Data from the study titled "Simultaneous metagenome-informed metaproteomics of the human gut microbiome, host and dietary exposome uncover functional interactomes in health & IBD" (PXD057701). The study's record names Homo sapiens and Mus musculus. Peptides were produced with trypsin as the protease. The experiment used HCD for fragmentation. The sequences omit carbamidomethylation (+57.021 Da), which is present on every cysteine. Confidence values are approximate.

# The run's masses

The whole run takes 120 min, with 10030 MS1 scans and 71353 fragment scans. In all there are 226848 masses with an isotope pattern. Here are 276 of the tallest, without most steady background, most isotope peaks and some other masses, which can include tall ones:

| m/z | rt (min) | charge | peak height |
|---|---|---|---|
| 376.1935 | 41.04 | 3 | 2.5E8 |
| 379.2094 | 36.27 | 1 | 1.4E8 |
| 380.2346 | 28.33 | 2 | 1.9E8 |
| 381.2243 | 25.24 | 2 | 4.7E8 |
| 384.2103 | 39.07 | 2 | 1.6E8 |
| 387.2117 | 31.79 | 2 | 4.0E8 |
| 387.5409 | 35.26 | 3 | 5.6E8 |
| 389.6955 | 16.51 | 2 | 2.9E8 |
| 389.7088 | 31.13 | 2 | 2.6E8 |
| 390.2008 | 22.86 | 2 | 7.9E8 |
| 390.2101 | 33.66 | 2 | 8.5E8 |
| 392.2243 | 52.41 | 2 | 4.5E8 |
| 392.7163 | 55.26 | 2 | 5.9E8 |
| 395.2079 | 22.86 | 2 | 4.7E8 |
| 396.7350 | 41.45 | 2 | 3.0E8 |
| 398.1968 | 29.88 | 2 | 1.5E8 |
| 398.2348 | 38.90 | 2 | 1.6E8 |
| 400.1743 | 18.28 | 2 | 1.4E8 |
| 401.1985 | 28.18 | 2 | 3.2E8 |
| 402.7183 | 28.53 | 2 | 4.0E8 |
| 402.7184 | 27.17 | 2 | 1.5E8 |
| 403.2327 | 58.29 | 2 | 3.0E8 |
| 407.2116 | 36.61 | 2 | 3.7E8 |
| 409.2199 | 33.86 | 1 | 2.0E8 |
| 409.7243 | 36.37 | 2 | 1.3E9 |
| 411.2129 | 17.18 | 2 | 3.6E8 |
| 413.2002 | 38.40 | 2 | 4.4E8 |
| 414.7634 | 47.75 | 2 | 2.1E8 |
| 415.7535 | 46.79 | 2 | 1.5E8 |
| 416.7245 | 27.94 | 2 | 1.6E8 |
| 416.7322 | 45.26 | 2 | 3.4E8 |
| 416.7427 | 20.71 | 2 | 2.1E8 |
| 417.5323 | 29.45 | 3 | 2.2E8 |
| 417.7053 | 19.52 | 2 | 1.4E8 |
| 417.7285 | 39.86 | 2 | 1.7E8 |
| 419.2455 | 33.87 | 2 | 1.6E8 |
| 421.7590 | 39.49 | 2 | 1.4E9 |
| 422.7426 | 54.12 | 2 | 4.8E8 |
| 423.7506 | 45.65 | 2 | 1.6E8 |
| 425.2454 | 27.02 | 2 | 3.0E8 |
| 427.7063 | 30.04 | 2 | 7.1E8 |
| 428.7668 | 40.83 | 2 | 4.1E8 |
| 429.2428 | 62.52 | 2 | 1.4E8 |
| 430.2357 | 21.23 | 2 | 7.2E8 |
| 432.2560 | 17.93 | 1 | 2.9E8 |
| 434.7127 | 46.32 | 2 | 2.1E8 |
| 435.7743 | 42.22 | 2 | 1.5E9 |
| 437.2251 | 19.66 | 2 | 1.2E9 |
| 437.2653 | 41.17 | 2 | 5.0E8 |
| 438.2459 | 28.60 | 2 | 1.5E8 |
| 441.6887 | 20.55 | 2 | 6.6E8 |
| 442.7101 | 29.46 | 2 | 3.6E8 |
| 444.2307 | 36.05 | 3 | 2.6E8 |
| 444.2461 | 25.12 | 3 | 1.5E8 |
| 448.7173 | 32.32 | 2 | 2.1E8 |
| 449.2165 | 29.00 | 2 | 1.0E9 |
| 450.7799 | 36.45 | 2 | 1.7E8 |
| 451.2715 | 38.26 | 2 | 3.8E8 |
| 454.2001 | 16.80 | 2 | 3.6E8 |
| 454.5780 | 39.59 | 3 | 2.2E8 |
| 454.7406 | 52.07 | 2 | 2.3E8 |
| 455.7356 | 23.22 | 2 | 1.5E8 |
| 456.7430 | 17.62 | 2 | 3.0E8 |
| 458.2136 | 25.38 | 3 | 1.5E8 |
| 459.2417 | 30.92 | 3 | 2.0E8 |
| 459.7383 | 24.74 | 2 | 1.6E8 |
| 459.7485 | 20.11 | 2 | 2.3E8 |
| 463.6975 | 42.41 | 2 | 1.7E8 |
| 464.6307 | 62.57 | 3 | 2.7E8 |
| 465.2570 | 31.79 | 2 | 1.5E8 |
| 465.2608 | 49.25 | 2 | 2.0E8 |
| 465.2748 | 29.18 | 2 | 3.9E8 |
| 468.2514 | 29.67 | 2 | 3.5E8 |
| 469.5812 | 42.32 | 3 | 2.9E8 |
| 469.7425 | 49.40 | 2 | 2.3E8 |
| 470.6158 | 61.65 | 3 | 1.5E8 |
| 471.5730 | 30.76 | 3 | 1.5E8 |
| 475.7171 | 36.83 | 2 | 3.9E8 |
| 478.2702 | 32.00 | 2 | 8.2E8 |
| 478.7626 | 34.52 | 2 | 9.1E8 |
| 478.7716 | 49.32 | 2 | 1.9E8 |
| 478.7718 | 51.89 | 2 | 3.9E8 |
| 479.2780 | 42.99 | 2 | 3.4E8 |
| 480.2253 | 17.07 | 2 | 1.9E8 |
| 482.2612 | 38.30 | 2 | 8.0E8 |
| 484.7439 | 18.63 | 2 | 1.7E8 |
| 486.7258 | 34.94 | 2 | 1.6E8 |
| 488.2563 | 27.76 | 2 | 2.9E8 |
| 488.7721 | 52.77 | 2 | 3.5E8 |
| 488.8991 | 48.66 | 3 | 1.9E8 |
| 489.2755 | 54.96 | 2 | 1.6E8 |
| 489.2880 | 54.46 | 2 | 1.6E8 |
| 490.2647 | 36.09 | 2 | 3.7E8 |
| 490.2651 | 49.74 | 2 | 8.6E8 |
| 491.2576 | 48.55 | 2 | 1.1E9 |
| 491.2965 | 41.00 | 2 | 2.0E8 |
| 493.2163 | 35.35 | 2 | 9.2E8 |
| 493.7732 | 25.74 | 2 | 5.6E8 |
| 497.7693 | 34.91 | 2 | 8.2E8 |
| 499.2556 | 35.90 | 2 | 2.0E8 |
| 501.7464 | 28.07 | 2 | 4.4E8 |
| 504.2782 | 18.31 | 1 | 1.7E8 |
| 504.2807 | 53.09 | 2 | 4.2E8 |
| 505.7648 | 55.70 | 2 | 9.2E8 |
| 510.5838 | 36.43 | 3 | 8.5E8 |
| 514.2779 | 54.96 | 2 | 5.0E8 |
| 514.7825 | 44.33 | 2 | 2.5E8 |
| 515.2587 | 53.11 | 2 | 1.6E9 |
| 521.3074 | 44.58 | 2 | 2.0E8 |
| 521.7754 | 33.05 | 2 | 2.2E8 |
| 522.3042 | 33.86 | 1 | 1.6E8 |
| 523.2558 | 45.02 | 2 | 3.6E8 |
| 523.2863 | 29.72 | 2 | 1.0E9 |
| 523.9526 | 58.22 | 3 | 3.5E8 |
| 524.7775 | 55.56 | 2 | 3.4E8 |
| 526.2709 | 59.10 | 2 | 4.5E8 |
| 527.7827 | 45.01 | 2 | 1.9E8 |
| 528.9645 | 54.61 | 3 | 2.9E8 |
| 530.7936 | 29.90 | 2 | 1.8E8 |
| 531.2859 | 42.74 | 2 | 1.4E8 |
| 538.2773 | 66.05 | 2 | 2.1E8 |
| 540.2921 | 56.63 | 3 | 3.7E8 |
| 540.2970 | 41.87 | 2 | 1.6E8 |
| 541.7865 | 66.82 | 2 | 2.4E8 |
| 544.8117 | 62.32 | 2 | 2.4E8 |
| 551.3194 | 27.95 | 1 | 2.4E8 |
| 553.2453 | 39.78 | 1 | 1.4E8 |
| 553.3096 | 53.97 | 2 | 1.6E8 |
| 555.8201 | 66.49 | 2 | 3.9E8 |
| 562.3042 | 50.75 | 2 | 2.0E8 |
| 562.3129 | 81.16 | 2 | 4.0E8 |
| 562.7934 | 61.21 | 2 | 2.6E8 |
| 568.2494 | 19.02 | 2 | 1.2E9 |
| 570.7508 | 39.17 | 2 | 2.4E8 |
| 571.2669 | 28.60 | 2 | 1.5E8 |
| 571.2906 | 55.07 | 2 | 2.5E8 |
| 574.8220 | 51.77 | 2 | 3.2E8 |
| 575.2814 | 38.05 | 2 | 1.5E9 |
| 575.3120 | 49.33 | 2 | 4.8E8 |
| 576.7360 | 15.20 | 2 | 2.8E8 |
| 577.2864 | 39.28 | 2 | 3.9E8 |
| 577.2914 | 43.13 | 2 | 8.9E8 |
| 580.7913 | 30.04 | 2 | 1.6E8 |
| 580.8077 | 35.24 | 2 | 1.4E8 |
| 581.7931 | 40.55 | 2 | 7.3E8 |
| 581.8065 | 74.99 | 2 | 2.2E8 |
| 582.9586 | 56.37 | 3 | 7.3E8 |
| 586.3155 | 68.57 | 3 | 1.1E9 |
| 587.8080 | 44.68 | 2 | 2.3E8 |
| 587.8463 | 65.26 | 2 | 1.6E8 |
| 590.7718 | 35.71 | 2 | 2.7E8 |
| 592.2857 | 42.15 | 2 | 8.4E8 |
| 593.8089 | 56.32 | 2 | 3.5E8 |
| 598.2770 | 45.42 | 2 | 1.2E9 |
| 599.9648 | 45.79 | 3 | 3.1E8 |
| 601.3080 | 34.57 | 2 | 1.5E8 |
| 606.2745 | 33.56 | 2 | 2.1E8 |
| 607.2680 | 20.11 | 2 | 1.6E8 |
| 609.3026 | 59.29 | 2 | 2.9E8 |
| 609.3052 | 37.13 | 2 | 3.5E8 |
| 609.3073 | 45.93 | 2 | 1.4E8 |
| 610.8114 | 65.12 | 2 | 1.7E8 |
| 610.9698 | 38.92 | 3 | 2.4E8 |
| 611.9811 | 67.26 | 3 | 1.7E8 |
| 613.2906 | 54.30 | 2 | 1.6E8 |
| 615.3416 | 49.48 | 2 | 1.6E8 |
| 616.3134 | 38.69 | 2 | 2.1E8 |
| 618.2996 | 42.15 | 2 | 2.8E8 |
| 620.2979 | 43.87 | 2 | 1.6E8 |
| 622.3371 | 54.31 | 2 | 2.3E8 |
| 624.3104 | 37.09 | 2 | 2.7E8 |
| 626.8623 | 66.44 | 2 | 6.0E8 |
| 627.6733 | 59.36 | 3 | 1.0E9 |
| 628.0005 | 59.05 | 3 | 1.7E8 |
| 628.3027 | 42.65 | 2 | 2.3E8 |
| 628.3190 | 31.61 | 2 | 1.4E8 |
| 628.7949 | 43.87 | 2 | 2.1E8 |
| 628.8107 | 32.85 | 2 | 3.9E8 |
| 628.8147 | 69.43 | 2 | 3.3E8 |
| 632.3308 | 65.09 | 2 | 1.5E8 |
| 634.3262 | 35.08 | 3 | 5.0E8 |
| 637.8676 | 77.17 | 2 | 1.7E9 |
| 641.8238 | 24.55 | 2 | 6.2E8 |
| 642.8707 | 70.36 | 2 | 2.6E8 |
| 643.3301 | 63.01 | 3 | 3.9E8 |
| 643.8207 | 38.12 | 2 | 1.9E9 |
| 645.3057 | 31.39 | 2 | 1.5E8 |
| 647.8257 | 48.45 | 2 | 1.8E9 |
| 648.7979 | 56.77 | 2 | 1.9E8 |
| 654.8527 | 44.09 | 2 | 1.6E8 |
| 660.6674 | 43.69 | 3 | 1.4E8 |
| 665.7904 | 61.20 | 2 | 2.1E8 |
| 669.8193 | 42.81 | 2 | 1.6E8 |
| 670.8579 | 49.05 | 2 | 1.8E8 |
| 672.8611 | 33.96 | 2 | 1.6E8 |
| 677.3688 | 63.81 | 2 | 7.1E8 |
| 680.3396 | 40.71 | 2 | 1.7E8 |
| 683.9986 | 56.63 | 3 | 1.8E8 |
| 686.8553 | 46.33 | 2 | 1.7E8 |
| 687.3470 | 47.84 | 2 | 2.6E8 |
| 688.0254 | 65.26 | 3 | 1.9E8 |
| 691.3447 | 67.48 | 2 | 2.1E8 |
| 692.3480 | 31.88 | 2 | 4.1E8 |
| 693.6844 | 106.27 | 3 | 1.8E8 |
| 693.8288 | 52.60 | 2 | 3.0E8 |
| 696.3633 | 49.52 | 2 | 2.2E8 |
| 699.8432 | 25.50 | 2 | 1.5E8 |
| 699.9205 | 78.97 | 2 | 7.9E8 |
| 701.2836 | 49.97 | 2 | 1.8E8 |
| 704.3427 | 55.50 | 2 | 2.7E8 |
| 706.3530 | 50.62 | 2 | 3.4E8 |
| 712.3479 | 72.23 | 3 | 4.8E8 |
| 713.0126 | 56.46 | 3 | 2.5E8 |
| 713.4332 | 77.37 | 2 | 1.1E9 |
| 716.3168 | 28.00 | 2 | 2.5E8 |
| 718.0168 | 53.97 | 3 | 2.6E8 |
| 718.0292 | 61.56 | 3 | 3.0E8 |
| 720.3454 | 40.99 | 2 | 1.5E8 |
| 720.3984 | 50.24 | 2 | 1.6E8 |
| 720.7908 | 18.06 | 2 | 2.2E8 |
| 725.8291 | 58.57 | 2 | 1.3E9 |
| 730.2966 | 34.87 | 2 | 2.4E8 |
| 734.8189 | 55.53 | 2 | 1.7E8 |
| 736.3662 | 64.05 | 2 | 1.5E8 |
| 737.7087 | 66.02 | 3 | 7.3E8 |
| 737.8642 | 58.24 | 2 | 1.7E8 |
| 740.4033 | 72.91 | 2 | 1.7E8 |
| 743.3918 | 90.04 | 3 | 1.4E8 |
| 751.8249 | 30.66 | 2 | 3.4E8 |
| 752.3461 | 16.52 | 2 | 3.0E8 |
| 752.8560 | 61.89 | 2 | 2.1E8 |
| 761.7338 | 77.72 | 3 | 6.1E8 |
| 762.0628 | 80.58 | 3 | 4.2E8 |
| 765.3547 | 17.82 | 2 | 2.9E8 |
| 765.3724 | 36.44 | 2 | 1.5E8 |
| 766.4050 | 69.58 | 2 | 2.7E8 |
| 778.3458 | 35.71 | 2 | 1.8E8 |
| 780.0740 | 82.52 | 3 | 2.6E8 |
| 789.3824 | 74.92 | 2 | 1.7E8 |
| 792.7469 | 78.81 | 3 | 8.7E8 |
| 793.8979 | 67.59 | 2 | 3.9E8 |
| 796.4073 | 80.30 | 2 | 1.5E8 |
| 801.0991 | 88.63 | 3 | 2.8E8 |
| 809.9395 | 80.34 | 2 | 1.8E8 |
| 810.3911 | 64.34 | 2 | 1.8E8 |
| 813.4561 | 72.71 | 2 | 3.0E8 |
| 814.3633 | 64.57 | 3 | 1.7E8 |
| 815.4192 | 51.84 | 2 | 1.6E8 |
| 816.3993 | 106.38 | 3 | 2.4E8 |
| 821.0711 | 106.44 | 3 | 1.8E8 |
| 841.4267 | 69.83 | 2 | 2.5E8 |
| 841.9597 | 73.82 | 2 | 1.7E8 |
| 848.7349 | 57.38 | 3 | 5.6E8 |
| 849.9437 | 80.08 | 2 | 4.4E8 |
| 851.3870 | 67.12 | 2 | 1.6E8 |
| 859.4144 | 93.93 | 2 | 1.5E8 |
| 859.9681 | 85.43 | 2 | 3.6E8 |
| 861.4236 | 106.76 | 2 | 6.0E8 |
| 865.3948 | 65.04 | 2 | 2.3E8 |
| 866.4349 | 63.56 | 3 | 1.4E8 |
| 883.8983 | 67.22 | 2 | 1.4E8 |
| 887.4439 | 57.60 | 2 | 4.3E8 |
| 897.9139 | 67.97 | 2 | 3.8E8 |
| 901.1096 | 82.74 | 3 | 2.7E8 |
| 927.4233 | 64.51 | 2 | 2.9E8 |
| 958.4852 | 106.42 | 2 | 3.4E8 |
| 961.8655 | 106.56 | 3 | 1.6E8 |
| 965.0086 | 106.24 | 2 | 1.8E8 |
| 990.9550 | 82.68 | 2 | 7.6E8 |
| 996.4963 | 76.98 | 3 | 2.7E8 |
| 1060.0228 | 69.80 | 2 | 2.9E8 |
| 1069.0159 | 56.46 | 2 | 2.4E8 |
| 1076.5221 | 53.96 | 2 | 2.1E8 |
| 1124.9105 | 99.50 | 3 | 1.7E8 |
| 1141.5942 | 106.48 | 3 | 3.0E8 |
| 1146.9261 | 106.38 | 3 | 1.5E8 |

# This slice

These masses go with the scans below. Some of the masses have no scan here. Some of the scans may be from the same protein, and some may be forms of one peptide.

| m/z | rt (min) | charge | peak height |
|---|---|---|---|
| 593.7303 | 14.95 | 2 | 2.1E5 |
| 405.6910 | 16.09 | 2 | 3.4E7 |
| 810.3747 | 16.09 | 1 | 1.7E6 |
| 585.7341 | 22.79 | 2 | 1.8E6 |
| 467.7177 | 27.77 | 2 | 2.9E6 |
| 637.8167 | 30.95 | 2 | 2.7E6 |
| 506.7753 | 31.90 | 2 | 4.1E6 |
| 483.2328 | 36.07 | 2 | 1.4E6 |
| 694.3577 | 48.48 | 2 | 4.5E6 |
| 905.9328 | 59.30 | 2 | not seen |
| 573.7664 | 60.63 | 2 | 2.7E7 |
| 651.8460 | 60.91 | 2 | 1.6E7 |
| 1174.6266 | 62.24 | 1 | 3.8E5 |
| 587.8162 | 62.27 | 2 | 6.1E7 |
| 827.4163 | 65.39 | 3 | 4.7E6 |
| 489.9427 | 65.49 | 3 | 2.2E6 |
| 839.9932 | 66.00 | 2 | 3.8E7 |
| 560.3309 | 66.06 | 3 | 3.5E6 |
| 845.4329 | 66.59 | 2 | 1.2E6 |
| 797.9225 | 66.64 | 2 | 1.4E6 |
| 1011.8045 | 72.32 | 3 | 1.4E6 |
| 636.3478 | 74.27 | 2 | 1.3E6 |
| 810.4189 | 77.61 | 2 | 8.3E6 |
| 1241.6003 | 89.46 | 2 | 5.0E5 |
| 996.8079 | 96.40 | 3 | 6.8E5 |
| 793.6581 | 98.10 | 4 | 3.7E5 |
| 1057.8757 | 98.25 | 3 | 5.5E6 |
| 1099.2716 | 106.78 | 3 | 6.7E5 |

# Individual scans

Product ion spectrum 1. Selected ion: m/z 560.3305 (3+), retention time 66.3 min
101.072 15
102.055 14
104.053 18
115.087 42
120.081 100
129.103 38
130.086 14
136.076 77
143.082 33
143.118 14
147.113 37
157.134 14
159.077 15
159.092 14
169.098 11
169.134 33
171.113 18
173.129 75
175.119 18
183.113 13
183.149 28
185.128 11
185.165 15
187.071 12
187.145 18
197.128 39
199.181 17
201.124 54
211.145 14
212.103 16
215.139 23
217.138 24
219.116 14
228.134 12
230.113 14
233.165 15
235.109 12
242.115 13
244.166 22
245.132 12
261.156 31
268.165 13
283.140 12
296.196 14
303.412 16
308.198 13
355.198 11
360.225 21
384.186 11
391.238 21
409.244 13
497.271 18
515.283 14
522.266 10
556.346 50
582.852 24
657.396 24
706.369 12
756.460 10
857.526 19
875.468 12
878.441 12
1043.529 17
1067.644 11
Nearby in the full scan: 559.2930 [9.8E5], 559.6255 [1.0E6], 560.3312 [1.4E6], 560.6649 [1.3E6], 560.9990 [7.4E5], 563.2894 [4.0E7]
Sequence: AASATLPPITVTPVVNK (confidence 99%)
Source protein: Calcium-activated chloride channel regulator 1 (Clca1, Q9D7Z6, Mus musculus)
Interpreted peaks:
115.087  a2
129.103  y1-H2O
130.086  y1-NH3
143.082  b2
147.113  y1
212.103  b3-H2O
230.113  b3
261.156  y2
283.140  b4-H2O
296.196  int PVV
308.198  int LPP
360.225  y3
384.186  b5-H2O
409.244  int TLPP
497.271  b6-H2O
515.283  b6
556.346  y5
582.852  y11++
657.396  y6
756.460  y7
1067.644  y10

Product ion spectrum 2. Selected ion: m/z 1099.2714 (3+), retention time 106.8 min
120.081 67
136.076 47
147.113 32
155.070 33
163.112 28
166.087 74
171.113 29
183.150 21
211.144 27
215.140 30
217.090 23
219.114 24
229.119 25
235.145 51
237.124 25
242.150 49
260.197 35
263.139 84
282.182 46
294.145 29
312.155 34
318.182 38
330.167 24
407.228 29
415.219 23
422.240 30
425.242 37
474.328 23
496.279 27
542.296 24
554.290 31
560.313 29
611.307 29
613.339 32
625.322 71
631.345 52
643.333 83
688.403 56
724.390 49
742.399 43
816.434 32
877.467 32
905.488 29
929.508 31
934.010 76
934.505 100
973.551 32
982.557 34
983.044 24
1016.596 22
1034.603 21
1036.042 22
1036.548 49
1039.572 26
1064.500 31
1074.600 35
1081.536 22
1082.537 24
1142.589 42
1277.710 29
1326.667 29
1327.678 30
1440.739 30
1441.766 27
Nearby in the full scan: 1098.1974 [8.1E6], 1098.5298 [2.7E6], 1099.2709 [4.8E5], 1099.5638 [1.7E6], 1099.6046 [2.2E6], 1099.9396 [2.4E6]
Sequence: no peptide assigned

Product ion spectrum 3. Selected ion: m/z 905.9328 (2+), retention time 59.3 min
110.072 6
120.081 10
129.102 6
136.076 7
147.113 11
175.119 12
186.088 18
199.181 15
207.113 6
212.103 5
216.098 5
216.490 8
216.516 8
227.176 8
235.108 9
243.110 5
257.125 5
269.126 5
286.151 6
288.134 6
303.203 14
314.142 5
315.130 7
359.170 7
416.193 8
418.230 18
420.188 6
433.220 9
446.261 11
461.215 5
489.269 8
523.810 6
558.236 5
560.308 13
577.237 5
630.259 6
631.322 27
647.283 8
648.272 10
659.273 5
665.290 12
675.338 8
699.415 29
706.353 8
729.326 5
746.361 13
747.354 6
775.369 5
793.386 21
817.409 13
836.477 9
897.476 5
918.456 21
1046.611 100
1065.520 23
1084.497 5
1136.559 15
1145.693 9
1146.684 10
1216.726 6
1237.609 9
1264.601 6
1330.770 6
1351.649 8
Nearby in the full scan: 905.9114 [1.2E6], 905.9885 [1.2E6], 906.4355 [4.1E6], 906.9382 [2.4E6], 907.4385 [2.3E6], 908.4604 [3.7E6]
Sequence: unassigned

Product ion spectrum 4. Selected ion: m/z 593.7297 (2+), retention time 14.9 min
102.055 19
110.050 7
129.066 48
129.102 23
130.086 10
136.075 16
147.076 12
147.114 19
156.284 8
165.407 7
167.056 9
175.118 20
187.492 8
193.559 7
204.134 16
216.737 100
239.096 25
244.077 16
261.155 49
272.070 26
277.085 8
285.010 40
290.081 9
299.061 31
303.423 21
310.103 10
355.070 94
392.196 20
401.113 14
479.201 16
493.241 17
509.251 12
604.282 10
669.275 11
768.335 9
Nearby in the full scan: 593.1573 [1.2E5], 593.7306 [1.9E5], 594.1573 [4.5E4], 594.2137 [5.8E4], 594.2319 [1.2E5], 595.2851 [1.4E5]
Sequence: ECEM[+15.9949]QTMGGK (confidence 99%)
Source protein: Gastrotropin (Fabp6, P51162, Mus musculus)
Interpreted peaks:
102.055  a1
129.102  y1-H2O
130.086  y1-NH3
147.114  y1
204.134  y2
261.155  y3
272.070  b2-H2O
290.081  b2
392.196  y4
401.113  b3-H2O
493.241  y5
604.282  y6-NH3
768.335  y7

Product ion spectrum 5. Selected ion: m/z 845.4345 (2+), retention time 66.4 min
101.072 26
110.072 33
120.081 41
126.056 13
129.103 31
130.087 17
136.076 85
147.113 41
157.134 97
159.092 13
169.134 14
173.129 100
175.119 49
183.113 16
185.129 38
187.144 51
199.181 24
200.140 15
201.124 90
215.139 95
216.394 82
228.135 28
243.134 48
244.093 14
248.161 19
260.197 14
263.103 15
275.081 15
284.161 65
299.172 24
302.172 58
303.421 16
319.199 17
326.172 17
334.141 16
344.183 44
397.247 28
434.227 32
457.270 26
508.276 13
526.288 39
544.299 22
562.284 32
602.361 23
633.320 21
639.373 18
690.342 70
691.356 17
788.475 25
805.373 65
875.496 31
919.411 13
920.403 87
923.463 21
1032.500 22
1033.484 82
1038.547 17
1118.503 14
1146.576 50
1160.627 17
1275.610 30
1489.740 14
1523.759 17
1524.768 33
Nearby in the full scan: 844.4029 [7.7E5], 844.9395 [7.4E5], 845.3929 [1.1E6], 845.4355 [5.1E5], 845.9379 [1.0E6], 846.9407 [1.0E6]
Sequence: TVTLELLDN[+0.9840]GAGADATK (confidence 99%)
Source protein: Calcium-activated chloride channel regulator 1 (Clca1, Q9D7Z6, Mus musculus)
Interpreted peaks:
129.103  y1-H2O
130.087  y1-NH3
147.113  y1
173.129  a2
183.113  b2-H2O
187.144  int TL-CO
201.124  b2
215.139  int TL
243.134  int LE
244.093  int N[+0.9840]GA
248.161  y2
284.161  b3-H2O
302.172  b3
319.199  y3
326.172  int TLE-H2O
344.183  int TLE
397.247  b4-H2O
434.227  y4
457.270  int TLEL
526.288  b5-H2O
544.299  b5
562.284  y6
633.320  y7
639.373  b6-H2O
690.342  y8
805.373  y9
920.403  y10
1033.484  y11
1146.576  y12
1275.610  y13
1489.740  y15

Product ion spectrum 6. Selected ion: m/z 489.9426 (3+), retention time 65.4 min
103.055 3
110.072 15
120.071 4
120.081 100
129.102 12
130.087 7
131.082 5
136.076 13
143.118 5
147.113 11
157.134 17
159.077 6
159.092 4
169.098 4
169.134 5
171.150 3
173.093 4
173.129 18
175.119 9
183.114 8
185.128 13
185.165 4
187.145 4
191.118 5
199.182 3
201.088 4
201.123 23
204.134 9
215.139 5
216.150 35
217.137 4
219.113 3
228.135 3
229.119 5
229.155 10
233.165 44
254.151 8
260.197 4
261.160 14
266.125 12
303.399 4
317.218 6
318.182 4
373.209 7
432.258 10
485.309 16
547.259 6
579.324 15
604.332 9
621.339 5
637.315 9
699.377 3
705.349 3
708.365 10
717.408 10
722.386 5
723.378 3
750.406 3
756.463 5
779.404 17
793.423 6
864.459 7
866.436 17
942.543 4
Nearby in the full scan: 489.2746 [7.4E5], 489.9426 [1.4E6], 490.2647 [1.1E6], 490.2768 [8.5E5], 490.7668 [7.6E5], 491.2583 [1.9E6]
Sequence: FLSNFLGSKRGNK (confidence 95%)
Source protein: Protein Wnt-9b (WNT9B, O14905, Homo sapiens)
Interpreted peaks:
120.081  Imm-F
129.102  y1-H2O
130.087  y1-NH3
131.082  y2++
147.113  y1
233.165  a2
261.160  b2
318.182  y3
604.332  b11++
705.349  b6-NH3
722.386  b6
779.404  b7
866.436  b8

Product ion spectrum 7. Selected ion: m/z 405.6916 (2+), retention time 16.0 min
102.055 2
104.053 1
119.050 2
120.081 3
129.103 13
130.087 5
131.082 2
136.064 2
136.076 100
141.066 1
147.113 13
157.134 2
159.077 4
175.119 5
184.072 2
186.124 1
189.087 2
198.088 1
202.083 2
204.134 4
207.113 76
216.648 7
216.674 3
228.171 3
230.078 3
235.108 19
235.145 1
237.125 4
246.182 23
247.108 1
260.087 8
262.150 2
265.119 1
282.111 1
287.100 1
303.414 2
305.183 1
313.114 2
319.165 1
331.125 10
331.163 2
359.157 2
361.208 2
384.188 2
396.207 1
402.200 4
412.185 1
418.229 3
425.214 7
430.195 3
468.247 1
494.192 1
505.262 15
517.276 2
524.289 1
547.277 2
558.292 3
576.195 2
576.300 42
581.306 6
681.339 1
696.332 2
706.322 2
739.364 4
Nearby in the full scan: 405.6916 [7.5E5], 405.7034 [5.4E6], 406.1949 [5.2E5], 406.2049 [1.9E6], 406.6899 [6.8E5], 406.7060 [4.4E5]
Sequence: NDGVYSR (confidence 99%)
Source protein: Calcium-activated chloride channel regulator 1 (Clca1, Q9D7Z6, Mus musculus) (or a close relative)
Interpreted peaks:
136.076  Imm-Y
175.119  y1
202.083  a2
230.078  b2
262.150  y2
287.100  b3
425.214  y3
524.289  y4
581.306  y5
696.332  y6

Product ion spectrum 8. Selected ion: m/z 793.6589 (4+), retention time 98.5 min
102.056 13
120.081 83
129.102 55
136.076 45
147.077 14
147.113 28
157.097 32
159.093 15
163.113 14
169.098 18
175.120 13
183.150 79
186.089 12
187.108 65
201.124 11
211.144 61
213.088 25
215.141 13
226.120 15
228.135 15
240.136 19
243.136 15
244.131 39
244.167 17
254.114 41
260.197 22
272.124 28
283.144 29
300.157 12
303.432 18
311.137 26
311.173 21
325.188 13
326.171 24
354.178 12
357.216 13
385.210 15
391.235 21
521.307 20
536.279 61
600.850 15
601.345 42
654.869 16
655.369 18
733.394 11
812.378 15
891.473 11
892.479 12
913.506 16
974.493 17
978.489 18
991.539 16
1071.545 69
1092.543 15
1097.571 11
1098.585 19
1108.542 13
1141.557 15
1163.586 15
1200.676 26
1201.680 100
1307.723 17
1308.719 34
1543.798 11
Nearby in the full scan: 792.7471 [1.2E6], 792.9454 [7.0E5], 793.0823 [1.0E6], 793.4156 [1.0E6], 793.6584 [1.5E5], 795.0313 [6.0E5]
Sequence: TSSGGSFVATNVPAAAPIPDLFPPCQITDLK (confidence 60%)
Source protein: Calcium-activated chloride channel regulator 1 (Clca1, Q9D7Z6, Mus musculus), if the peptide is right
Interpreted peaks:
120.081  Imm-F
129.102  y1-H2O
147.113  y1
260.197  y2
357.216  y3-H2O
536.279  y9++
974.493  y8
1071.545  y9
1108.542  b12
1543.798  y13

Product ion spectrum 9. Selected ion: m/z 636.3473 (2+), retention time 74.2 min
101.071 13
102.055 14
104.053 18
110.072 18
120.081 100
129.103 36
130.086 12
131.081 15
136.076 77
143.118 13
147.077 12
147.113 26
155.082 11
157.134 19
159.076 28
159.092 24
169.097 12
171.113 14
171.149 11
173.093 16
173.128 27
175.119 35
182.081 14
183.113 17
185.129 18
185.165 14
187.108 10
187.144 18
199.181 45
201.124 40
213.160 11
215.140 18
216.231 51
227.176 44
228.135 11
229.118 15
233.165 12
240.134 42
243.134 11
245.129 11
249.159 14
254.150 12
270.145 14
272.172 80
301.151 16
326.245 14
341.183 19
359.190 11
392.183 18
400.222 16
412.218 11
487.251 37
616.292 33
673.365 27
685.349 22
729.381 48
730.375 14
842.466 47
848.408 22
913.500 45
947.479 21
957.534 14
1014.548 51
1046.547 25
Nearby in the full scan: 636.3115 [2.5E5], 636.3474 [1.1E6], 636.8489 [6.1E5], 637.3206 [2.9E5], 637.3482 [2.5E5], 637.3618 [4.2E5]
Sequence: ASVTALIESVN[-17.0265]GK (confidence 40%)
Source protein: Calcium-activated chloride channel regulator 1 (Clca1, Q9D7Z6, Mus musculus), if the peptide is right
Interpreted peaks:
102.055  Imm-E
129.103  y1-H2O
130.086  y1-NH3
131.081  a2
147.113  y1
159.076  b2
187.108  y2-NH3
240.134  b3-H2O
301.151  y3
341.183  b4-H2O
359.190  b4
400.222  y4
412.218  b5-H2O
487.251  y5
616.292  y6
729.381  y7
842.466  y8
913.500  y9
1014.548  y10

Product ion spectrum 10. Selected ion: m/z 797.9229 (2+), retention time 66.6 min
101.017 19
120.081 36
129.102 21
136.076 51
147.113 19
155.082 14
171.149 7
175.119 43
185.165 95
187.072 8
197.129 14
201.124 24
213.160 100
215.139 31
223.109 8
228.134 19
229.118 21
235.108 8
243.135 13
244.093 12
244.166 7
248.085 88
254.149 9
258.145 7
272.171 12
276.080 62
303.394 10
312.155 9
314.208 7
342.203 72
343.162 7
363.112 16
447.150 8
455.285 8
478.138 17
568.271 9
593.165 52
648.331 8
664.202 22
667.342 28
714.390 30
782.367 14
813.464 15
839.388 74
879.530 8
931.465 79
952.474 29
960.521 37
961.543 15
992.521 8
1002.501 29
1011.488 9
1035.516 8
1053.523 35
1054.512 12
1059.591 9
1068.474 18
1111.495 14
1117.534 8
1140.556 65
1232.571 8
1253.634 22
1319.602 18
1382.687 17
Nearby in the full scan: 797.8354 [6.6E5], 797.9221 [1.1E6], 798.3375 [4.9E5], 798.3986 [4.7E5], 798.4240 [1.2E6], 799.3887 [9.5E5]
Sequence: LVEISTIGDVTYER (confidence 99%)
Source protein: Gastrotropin (Fabp6, P51162, Mus musculus)
Interpreted peaks:
136.076  Imm-Y
175.119  y1
185.165  a2
197.129  int TI-H2O
201.124  int IS
213.160  b2
215.139  int TI
229.118  int VE
243.135  int EI
314.208  a3
342.203  b3
455.285  b4
568.271  y4
667.342  y5
782.367  y6
813.464  b8
839.388  y7
952.474  y8
1035.516  y9-H2O
1053.523  y9
1140.556  y10
1253.634  y11
1382.687  y12

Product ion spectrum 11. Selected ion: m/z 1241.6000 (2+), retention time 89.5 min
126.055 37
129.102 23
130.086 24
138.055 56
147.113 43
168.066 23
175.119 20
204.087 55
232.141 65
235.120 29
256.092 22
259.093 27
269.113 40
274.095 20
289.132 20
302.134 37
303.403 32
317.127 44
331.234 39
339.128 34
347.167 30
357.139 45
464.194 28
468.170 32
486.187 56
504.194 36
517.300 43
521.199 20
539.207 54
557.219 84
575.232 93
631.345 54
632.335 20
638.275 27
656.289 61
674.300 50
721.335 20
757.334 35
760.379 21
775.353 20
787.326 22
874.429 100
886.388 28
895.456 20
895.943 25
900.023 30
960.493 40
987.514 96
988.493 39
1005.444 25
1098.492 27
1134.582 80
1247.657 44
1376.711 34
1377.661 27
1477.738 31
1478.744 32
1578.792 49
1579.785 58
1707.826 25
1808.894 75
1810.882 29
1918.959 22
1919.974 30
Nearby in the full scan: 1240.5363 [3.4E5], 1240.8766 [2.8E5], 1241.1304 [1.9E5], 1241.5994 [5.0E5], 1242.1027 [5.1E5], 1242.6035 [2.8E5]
Sequence: none found

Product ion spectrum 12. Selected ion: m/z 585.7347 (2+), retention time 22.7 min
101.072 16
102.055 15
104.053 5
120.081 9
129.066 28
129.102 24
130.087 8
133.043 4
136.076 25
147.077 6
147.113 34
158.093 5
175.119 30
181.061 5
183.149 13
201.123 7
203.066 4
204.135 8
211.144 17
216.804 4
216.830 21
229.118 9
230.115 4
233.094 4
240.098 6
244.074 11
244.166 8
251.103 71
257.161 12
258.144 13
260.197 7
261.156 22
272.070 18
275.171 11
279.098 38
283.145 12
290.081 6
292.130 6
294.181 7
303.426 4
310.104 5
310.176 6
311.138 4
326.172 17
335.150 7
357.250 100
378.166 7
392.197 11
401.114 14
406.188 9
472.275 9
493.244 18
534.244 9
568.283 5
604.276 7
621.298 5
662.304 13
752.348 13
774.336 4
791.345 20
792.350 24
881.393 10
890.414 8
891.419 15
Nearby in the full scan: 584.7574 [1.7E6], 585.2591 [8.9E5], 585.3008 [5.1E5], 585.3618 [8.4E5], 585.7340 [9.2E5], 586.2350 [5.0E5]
Compared with scan 4, the neutral mass is about 15.99 Da lighter. Shared peaks include that scan's b2, y1, y2, y3, y4 and y5. Shifted by that mass: that scan's y7 to 752.348.
Sequence: ECEMQTMGGK (confidence 99%)
Source protein: Gastrotropin (Fabp6, P51162, Mus musculus)
Interpreted peaks:
101.072  Imm-Q
102.055  a1
104.053  Imm-M
129.102  y1-H2O
130.087  y1-NH3
133.043  Imm-C(cam)
147.113  y1
204.135  y2
261.156  y3
272.070  b2-H2O
290.081  b2
392.197  y4
401.114  b3-H2O
493.244  y5
604.276  y6-NH3
621.298  y6
752.348  y7
881.393  y8

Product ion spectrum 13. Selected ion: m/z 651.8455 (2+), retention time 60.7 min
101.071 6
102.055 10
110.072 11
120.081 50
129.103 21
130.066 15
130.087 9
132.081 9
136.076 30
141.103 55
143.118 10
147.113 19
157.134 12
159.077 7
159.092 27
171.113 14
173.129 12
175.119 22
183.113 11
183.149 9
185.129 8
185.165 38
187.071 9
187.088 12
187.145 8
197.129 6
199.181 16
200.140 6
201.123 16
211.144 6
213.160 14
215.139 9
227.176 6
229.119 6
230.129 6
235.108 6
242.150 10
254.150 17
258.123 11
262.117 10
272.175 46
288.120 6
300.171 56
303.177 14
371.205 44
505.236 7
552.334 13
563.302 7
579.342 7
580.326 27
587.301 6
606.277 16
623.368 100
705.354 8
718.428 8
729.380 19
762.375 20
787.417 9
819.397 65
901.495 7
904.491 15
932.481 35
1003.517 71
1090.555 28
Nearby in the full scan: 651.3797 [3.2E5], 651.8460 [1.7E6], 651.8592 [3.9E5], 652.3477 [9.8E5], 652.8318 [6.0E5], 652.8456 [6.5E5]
Sequence: IWALGGVTSDRQ (confidence 99%)
Source protein: Calcium-activated chloride channel regulator 1 (Clca1, Q9D7Z6, Mus musculus)
Interpreted peaks:
101.071  Imm-Q
159.092  Imm-W
242.150  int ALG
272.175  a2
300.171  b2
303.177  y2
371.205  b3
505.236  y4
580.326  b6-H2O
705.354  y6
762.375  y7
819.397  y8
932.481  y9
1003.517  y10

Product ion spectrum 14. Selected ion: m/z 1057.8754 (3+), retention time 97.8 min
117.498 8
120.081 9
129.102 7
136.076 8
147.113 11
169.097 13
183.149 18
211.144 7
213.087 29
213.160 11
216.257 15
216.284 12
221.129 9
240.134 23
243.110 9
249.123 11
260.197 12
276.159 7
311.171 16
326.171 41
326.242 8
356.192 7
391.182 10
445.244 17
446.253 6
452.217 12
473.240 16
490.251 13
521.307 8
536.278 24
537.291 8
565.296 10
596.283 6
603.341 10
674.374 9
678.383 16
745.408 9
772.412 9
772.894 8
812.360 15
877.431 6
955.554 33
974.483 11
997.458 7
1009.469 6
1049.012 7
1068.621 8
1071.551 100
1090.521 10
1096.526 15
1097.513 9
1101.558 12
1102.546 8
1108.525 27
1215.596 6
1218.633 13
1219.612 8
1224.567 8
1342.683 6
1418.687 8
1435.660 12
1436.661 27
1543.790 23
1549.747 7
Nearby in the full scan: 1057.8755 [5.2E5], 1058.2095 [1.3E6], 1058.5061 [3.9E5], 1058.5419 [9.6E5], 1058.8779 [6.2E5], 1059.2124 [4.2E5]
Sequence: TSSGGSFVATNVPAAAPIPDLFPPCQITDLK (confidence 90%)
Source protein: Calcium-activated chloride channel regulator 1 (Clca1, Q9D7Z6, Mus musculus)
Interpreted peaks:
120.081  Imm-F
129.102  y1-H2O
147.113  y1
240.134  int PAA
260.197  y2
311.171  int NVP
326.171  int IPD
473.240  int PDLF
521.307  int PAAAPI
536.278  y9++
596.283  int PPCQI
877.431  y7
974.483  y8
1009.469  b11
1071.551  y9
1090.521  b12-H2O
1108.525  b12
1218.633  y10
1418.687  b16
1543.790  y13

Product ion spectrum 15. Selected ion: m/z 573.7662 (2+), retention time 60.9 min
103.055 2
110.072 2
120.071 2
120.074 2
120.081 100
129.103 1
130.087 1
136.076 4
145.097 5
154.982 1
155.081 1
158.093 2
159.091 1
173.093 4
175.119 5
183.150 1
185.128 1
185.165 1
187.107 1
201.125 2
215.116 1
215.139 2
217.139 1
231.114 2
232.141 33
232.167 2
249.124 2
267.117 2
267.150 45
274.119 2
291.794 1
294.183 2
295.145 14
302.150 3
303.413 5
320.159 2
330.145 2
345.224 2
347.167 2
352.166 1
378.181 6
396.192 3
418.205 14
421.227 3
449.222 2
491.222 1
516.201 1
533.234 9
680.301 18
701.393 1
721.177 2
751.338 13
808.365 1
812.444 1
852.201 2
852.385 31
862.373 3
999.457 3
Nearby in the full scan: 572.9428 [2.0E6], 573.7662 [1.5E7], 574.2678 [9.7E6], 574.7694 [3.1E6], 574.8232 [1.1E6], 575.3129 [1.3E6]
Sequence: FFTAFDAN[+0.9840]GR (confidence 99%)
Source protein: Calcium-activated chloride channel regulator 1 (Clca1, Q9D7Z6, Mus musculus)
Interpreted peaks:
120.081  Imm-F
145.097  int TA-CO
155.081  int TA-H2O
158.093  y1-NH3
173.093  int TA
175.119  y1
215.116  y2-NH3
231.114  int FT-H2O
232.141  y2
249.124  int FT
267.117  y5++
267.150  a2
295.145  b2
302.150  int FTA-H2O
320.159  int FTA
330.145  y3-NH3
347.167  y3
378.181  b3-H2O
396.192  b3
418.205  y4
449.222  b4-H2O
491.222  y9-H2O++
516.201  y5-NH3
533.234  y5
680.301  y6
751.338  y7
852.385  y8
999.457  y9

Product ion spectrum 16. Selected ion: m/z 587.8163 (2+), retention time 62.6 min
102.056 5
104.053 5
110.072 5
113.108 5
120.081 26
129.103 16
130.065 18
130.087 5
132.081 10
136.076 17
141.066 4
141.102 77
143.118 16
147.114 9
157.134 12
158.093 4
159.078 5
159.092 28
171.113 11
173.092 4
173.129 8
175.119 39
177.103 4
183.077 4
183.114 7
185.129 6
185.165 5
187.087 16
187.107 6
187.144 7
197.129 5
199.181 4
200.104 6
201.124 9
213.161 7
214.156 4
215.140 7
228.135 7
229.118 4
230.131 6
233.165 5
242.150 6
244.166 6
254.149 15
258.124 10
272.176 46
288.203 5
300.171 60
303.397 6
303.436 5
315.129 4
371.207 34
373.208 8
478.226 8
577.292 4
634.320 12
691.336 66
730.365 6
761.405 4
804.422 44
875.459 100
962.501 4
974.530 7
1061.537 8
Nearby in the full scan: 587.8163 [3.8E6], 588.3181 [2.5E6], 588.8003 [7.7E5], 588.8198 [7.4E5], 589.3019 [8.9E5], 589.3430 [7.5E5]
Relative to scan 13, the neutral mass is about 128.06 Da lighter. Shared peaks include that scan's b2 and b3. Moved by the same mass: scan 13's y2 to 175.119 (y1 here), y6 to 577.292 (y5 here), y7 to 634.320 (y6 here), y8 to 691.336 (y7 here), y9 to 804.422 (y8 here).
Sequence: IWALGGVTSDR (confidence 99%)
Source protein: Calcium-activated chloride channel regulator 1 (Clca1, Q9D7Z6, Mus musculus)
Interpreted peaks:
143.118  int LG-CO
157.134  int AL-CO
158.093  y1-NH3
159.092  Imm-W
171.113  int LG
173.129  int VT-CO
175.119  y1
183.114  int VT-H2O
185.129  int AL
201.124  int VT
228.135  int LGG
230.131  int WA-CO
242.150  int ALG
258.124  int WA
272.176  a2
300.171  b2
371.207  b3
478.226  y4
577.292  y5
634.320  y6
691.336  y7
804.422  y8
875.459  y9
1061.537  y10

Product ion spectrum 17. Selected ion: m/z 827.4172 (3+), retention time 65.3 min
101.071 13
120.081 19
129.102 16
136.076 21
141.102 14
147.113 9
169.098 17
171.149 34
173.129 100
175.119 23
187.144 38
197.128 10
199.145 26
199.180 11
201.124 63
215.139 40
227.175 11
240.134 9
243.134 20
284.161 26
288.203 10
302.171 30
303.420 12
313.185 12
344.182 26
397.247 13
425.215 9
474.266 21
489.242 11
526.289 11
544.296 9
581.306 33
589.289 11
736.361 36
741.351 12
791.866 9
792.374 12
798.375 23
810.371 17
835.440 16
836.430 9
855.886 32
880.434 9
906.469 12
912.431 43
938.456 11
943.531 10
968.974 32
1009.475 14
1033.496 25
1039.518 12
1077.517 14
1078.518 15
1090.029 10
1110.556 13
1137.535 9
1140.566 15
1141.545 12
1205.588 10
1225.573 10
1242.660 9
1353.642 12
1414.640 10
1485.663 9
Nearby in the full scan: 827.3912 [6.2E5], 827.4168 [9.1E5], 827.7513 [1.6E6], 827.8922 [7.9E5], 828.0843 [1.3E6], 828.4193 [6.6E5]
Relative to scan 7, the neutral mass is about 1669.86 Da heavier. Shared peaks include scan 7's y1, y3 and y5.
Sequence: TVTLELLDNGAGADATKNDGVYSR (confidence 99%)
Source protein: Calcium-activated chloride channel regulator 1 (Clca1, Q9D7Z6, Mus musculus)
Interpreted peaks:
136.076  Imm-Y
173.129  a2
175.119  y1
187.144  int TL-CO
197.128  int TL-H2O
199.180  int LL-CO
201.124  b2
215.139  int TL
227.175  int LL
243.134  int LE
284.161  b3-H2O
302.171  b3
344.182  int TLE
397.247  b4-H2O
425.215  y3
526.289  b5-H2O
544.296  b5
581.306  y5
741.351  y15++
798.375  y16++
810.371  y7
855.886  y17++
912.431  y18++
968.974  y19++
1033.496  y20++
1039.518  y9
1090.029  y21++
1110.556  y10
1140.566  y22++
1225.573  y11
1353.642  y13

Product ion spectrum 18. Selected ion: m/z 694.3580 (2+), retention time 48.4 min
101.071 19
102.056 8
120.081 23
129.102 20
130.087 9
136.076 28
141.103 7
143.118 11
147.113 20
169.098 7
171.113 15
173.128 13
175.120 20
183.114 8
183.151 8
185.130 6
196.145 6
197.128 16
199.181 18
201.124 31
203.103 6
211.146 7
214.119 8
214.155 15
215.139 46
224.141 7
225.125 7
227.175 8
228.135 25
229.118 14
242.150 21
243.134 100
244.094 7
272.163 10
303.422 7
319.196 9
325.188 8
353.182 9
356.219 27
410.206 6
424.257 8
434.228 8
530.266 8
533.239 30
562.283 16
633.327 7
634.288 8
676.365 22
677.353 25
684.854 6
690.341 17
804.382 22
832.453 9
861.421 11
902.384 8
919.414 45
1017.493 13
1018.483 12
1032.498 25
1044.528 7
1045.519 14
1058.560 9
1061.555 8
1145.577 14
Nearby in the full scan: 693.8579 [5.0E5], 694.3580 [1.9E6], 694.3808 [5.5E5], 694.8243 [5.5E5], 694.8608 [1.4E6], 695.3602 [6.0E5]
Against scan 5, the neutral mass is about 302.15 Da lighter. Shared peaks include that scan's y1, y3, y4, y6, y7 and y8.
Sequence: LELLDNGAGADATK (confidence 99%)
Source protein: Calcium-activated chloride channel regulator 1 (Clca1, Q9D7Z6, Mus musculus)
Interpreted peaks:
102.056  Imm-E
129.102  y1-H2O
130.087  y1-NH3
147.113  y1
215.139  a2
225.125  b2-H2O
243.134  b2
244.094  int GAD
319.196  y3
356.219  b3
434.228  y4
562.283  y6
633.327  y7
690.341  y8
804.382  y9
902.384  y10-NH3
919.414  y10
1032.498  y11
1145.577  y12

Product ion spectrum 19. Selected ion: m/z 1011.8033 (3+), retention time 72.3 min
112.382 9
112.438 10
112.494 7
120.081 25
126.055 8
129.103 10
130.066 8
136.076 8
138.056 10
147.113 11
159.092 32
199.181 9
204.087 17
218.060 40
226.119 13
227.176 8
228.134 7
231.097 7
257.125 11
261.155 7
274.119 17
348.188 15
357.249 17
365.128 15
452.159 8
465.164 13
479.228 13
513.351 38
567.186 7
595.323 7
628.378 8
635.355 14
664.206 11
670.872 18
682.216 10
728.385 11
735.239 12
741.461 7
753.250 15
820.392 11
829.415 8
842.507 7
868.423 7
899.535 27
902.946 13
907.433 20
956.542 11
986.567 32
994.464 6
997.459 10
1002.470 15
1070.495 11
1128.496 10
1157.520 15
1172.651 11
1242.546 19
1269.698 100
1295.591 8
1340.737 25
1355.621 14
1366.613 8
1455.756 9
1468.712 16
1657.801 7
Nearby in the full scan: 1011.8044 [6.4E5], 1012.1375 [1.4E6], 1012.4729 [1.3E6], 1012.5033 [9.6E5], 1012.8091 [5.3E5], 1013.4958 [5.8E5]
Sequence: IITEVQQDGQDFTWSQSYSGGNIMSNK (confidence 90%)
Source protein: Gastrotropin (Fabp6, P51162, Mus musculus)
Interpreted peaks:
120.081  Imm-F
129.103  y1-H2O
136.076  Imm-Y
147.113  y1
159.092  Imm-W
199.181  a2
227.176  b2
261.155  y2
348.188  y3
479.228  y4
820.392  y8
907.433  y9
1070.495  y10
1157.520  y11

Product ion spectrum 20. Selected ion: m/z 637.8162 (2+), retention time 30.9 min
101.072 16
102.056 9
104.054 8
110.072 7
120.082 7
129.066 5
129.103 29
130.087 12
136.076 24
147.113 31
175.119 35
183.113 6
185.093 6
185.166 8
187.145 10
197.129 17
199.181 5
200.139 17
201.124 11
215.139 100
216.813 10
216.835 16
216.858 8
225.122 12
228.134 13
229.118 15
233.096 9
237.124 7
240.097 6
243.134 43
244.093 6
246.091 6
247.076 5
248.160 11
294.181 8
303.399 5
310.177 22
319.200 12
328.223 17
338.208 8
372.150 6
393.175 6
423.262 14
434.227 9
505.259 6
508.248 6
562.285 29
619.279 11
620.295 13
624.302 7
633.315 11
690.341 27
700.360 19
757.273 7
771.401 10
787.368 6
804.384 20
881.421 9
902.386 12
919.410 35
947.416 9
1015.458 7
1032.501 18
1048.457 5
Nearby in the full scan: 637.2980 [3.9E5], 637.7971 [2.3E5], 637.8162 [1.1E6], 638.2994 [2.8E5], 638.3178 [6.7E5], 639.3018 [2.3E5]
Relative to scan 18, the neutral mass is about 113.08 Da lighter. Recurring here: that scan's y3, y4, y6, y7, y8, y9, y10 and y11. Moved by the same mass: that scan's b3 to 243.134 (b2 here).
Sequence: ELLDNGAGADATK (confidence 99%)
Source protein: Calcium-activated chloride channel regulator 1 (Clca1, Q9D7Z6, Mus musculus)
Interpreted peaks:
101.072  int GA-CO
102.056  a1
129.066  int GA
129.103  y1-H2O
130.087  y1-NH3
147.113  y1
201.124  int LD-CO
215.139  a2
225.122  b2-H2O
229.118  int LD
243.134  b2
244.093  int GAD
248.160  y2
319.200  y3
328.223  a3
338.208  b3-H2O
434.227  y4
505.259  y5
562.285  y6
624.302  b6-H2O
633.315  y7
690.341  y8
787.368  y9-NH3
804.384  y9
902.386  y10-NH3
919.410  y10
1015.458  y11-NH3
1032.501  y11

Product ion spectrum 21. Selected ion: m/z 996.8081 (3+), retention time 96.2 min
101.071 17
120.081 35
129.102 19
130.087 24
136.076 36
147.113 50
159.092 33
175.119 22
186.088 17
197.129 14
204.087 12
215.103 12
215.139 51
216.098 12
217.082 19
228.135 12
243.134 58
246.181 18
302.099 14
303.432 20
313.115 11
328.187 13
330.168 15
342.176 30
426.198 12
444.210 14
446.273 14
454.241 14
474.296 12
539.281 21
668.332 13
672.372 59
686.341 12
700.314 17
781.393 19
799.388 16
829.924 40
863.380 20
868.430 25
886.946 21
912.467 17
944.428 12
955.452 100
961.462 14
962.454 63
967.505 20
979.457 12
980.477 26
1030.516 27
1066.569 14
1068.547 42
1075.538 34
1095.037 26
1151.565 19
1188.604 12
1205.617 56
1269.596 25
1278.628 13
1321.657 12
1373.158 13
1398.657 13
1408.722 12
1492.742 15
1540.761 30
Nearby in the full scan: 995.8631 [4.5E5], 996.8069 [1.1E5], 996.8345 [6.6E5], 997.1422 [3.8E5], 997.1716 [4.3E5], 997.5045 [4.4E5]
Sequence: YPTDGSEIVLLTDGEDNTISSCFDLVK (confidence 90%)
Source protein: Calcium-activated chloride channel regulator 1 (Clca1, Q9D7Z6, Mus musculus)
Interpreted peaks:
120.081  Imm-F
129.102  y1-H2O
130.087  y1-NH3
136.076  Imm-Y
147.113  y1
246.181  y2
302.099  int DGE
328.187  int DLV
426.198  y7-NH3++
444.210  int DNTI
474.296  y4
781.393  y6
863.380  b8
868.430  y7
944.428  b9-H2O
955.452  y8
962.454  b9
1068.547  y9
1075.538  b10
1151.565  y10-H2O
1188.604  b11
1398.657  y12
Probably co-isolated: IESEGGLIETWNPNNKPFQCAGVALSR, 3+, precursor 996.50. Ions: y1 175.119, b2 243.134, b3 330.168, y4 446.273, b7 686.341, y11 1205.617

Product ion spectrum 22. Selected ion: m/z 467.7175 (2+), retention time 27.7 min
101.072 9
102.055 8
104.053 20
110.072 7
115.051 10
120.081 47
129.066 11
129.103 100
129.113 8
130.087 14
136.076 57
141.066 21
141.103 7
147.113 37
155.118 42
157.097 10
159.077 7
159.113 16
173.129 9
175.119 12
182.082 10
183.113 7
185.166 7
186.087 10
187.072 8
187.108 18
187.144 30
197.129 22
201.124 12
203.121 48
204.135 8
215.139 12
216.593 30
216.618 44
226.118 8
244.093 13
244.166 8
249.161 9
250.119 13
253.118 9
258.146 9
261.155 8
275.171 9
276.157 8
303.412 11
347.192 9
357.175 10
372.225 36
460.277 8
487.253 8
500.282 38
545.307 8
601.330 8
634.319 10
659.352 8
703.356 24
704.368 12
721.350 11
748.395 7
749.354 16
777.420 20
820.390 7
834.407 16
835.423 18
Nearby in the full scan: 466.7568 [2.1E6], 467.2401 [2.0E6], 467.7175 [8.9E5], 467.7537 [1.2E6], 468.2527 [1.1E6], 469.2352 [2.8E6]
Sequence: QGDFDPGAK (confidence 99%)
Source protein: Angiotensin-converting enzyme (ACE, P12821, Homo sapiens)
Interpreted peaks:
101.072  a1
120.081  Imm-F
129.103  y1-H2O
130.087  y1-NH3
147.113  y1
186.087  b2
201.124  y2-NH3
258.146  y3-NH3
275.171  y3
372.225  y4
487.253  y5
634.319  y6
749.354  y7

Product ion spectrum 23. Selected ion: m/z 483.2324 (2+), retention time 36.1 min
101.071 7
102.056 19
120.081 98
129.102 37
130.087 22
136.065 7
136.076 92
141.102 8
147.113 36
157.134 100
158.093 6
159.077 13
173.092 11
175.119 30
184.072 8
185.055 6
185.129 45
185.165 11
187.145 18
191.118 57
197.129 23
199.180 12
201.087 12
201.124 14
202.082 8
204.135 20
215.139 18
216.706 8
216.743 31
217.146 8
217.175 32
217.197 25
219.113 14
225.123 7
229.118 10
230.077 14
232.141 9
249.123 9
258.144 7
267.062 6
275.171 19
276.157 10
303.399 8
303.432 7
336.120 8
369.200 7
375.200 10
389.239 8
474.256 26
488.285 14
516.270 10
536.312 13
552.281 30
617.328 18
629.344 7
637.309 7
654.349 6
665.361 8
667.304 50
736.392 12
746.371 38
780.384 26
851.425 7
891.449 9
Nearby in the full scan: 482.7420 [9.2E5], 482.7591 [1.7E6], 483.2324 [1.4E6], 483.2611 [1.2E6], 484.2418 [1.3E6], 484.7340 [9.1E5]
Sequence: NDAEFLEK (confidence 99%)
Source protein: Ileal sodium/bile acid cotransporter (Slc10a2, P70172, Mus musculus)
Interpreted peaks:
102.056  Imm-E
120.081  Imm-F
129.102  y1-H2O
130.087  y1-NH3
147.113  y1
202.082  a2
230.077  b2
258.144  y2-H2O
276.157  y2
389.239  y3
536.312  y4
665.361  y5
736.392  y6
851.425  y7

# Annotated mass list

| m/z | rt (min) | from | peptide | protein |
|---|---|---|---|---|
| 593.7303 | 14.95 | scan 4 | ECEM[+15.9949]QTMGGK | Fabp6 |
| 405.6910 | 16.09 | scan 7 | NDGVYSR | Clca1 (or a close relative) |
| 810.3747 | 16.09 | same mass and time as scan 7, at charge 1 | NDGVYSR | Clca1 (or a close relative) |
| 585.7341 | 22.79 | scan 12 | ECEMQTMGGK | Fabp6 |
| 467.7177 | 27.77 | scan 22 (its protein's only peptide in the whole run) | QGDFDPGAK | ACE (rests on one peptide) |
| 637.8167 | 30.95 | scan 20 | ELLDNGAGADATK | Clca1 |
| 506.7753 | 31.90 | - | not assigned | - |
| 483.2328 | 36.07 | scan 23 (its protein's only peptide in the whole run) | NDAEFLEK | Slc10a2 (rests on one peptide) |
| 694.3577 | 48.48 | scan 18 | LELLDNGAGADATK | Clca1 |
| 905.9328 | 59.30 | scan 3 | not assigned | - |
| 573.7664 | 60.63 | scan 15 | FFTAFDAN[+0.9840]GR | Clca1 |
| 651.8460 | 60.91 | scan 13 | IWALGGVTSDRQ | Clca1 |
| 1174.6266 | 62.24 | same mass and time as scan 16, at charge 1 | IWALGGVTSDR | Clca1 |
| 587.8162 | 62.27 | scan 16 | IWALGGVTSDR | Clca1 |
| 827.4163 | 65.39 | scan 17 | TVTLELLDNGAGADATKNDGVYSR | Clca1 |
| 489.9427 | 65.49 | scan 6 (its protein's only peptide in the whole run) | FLSNFLGSKRGNK | WNT9B (rests on one peptide) |
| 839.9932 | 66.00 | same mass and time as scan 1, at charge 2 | AASATLPPITVTPVVNK | Clca1 |
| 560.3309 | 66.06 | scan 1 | AASATLPPITVTPVVNK | Clca1 |
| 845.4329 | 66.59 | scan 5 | TVTLELLDN[+0.9840]GAGADATK | Clca1 |
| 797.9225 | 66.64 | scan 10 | LVEISTIGDVTYER | Fabp6 |
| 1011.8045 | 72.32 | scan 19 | IITEVQQDGQDFTWSQSYSGGNIMSNK | Fabp6 |
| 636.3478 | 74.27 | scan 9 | ASVTALIESVN[-17.0265]GK (only a guess) | Clca1, if the peptide is right |
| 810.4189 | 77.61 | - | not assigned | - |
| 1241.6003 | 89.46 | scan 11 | not assigned | - |
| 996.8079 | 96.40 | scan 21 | YPTDGSEIVLLTDGEDNTISSCFDLVK | Clca1 |
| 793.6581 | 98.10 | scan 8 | TSSGGSFVATNVPAAAPIPDLFPPCQITDLK (uncertain) | Clca1, if the peptide is right |
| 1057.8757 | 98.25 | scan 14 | TSSGGSFVATNVPAAAPIPDLFPPCQITDLK | Clca1 |
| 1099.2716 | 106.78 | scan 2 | not assigned | - |

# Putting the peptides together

- Scans 1, 5, 7, 13, 14, 15, 16, 17, 18, 20 and 21: 11 peptides of Calcium-activated chloride channel regulator 1 (Clca1, Q9D7Z6, Mus musculus). These scans cover residues 401-427, 584-600, 638-671, 676-687 and 730-760 of its 913 residues. 1 of the peptides could also come from a close relative. Scans 8 and 9 may belong here too.
- Scans 4, 10, 12 and 19: 3 peptides of Gastrotropin (Fabp6, P51162, Mus musculus). These scans cover residues 37-63, 69-78 and 109-122 of its 128 residues.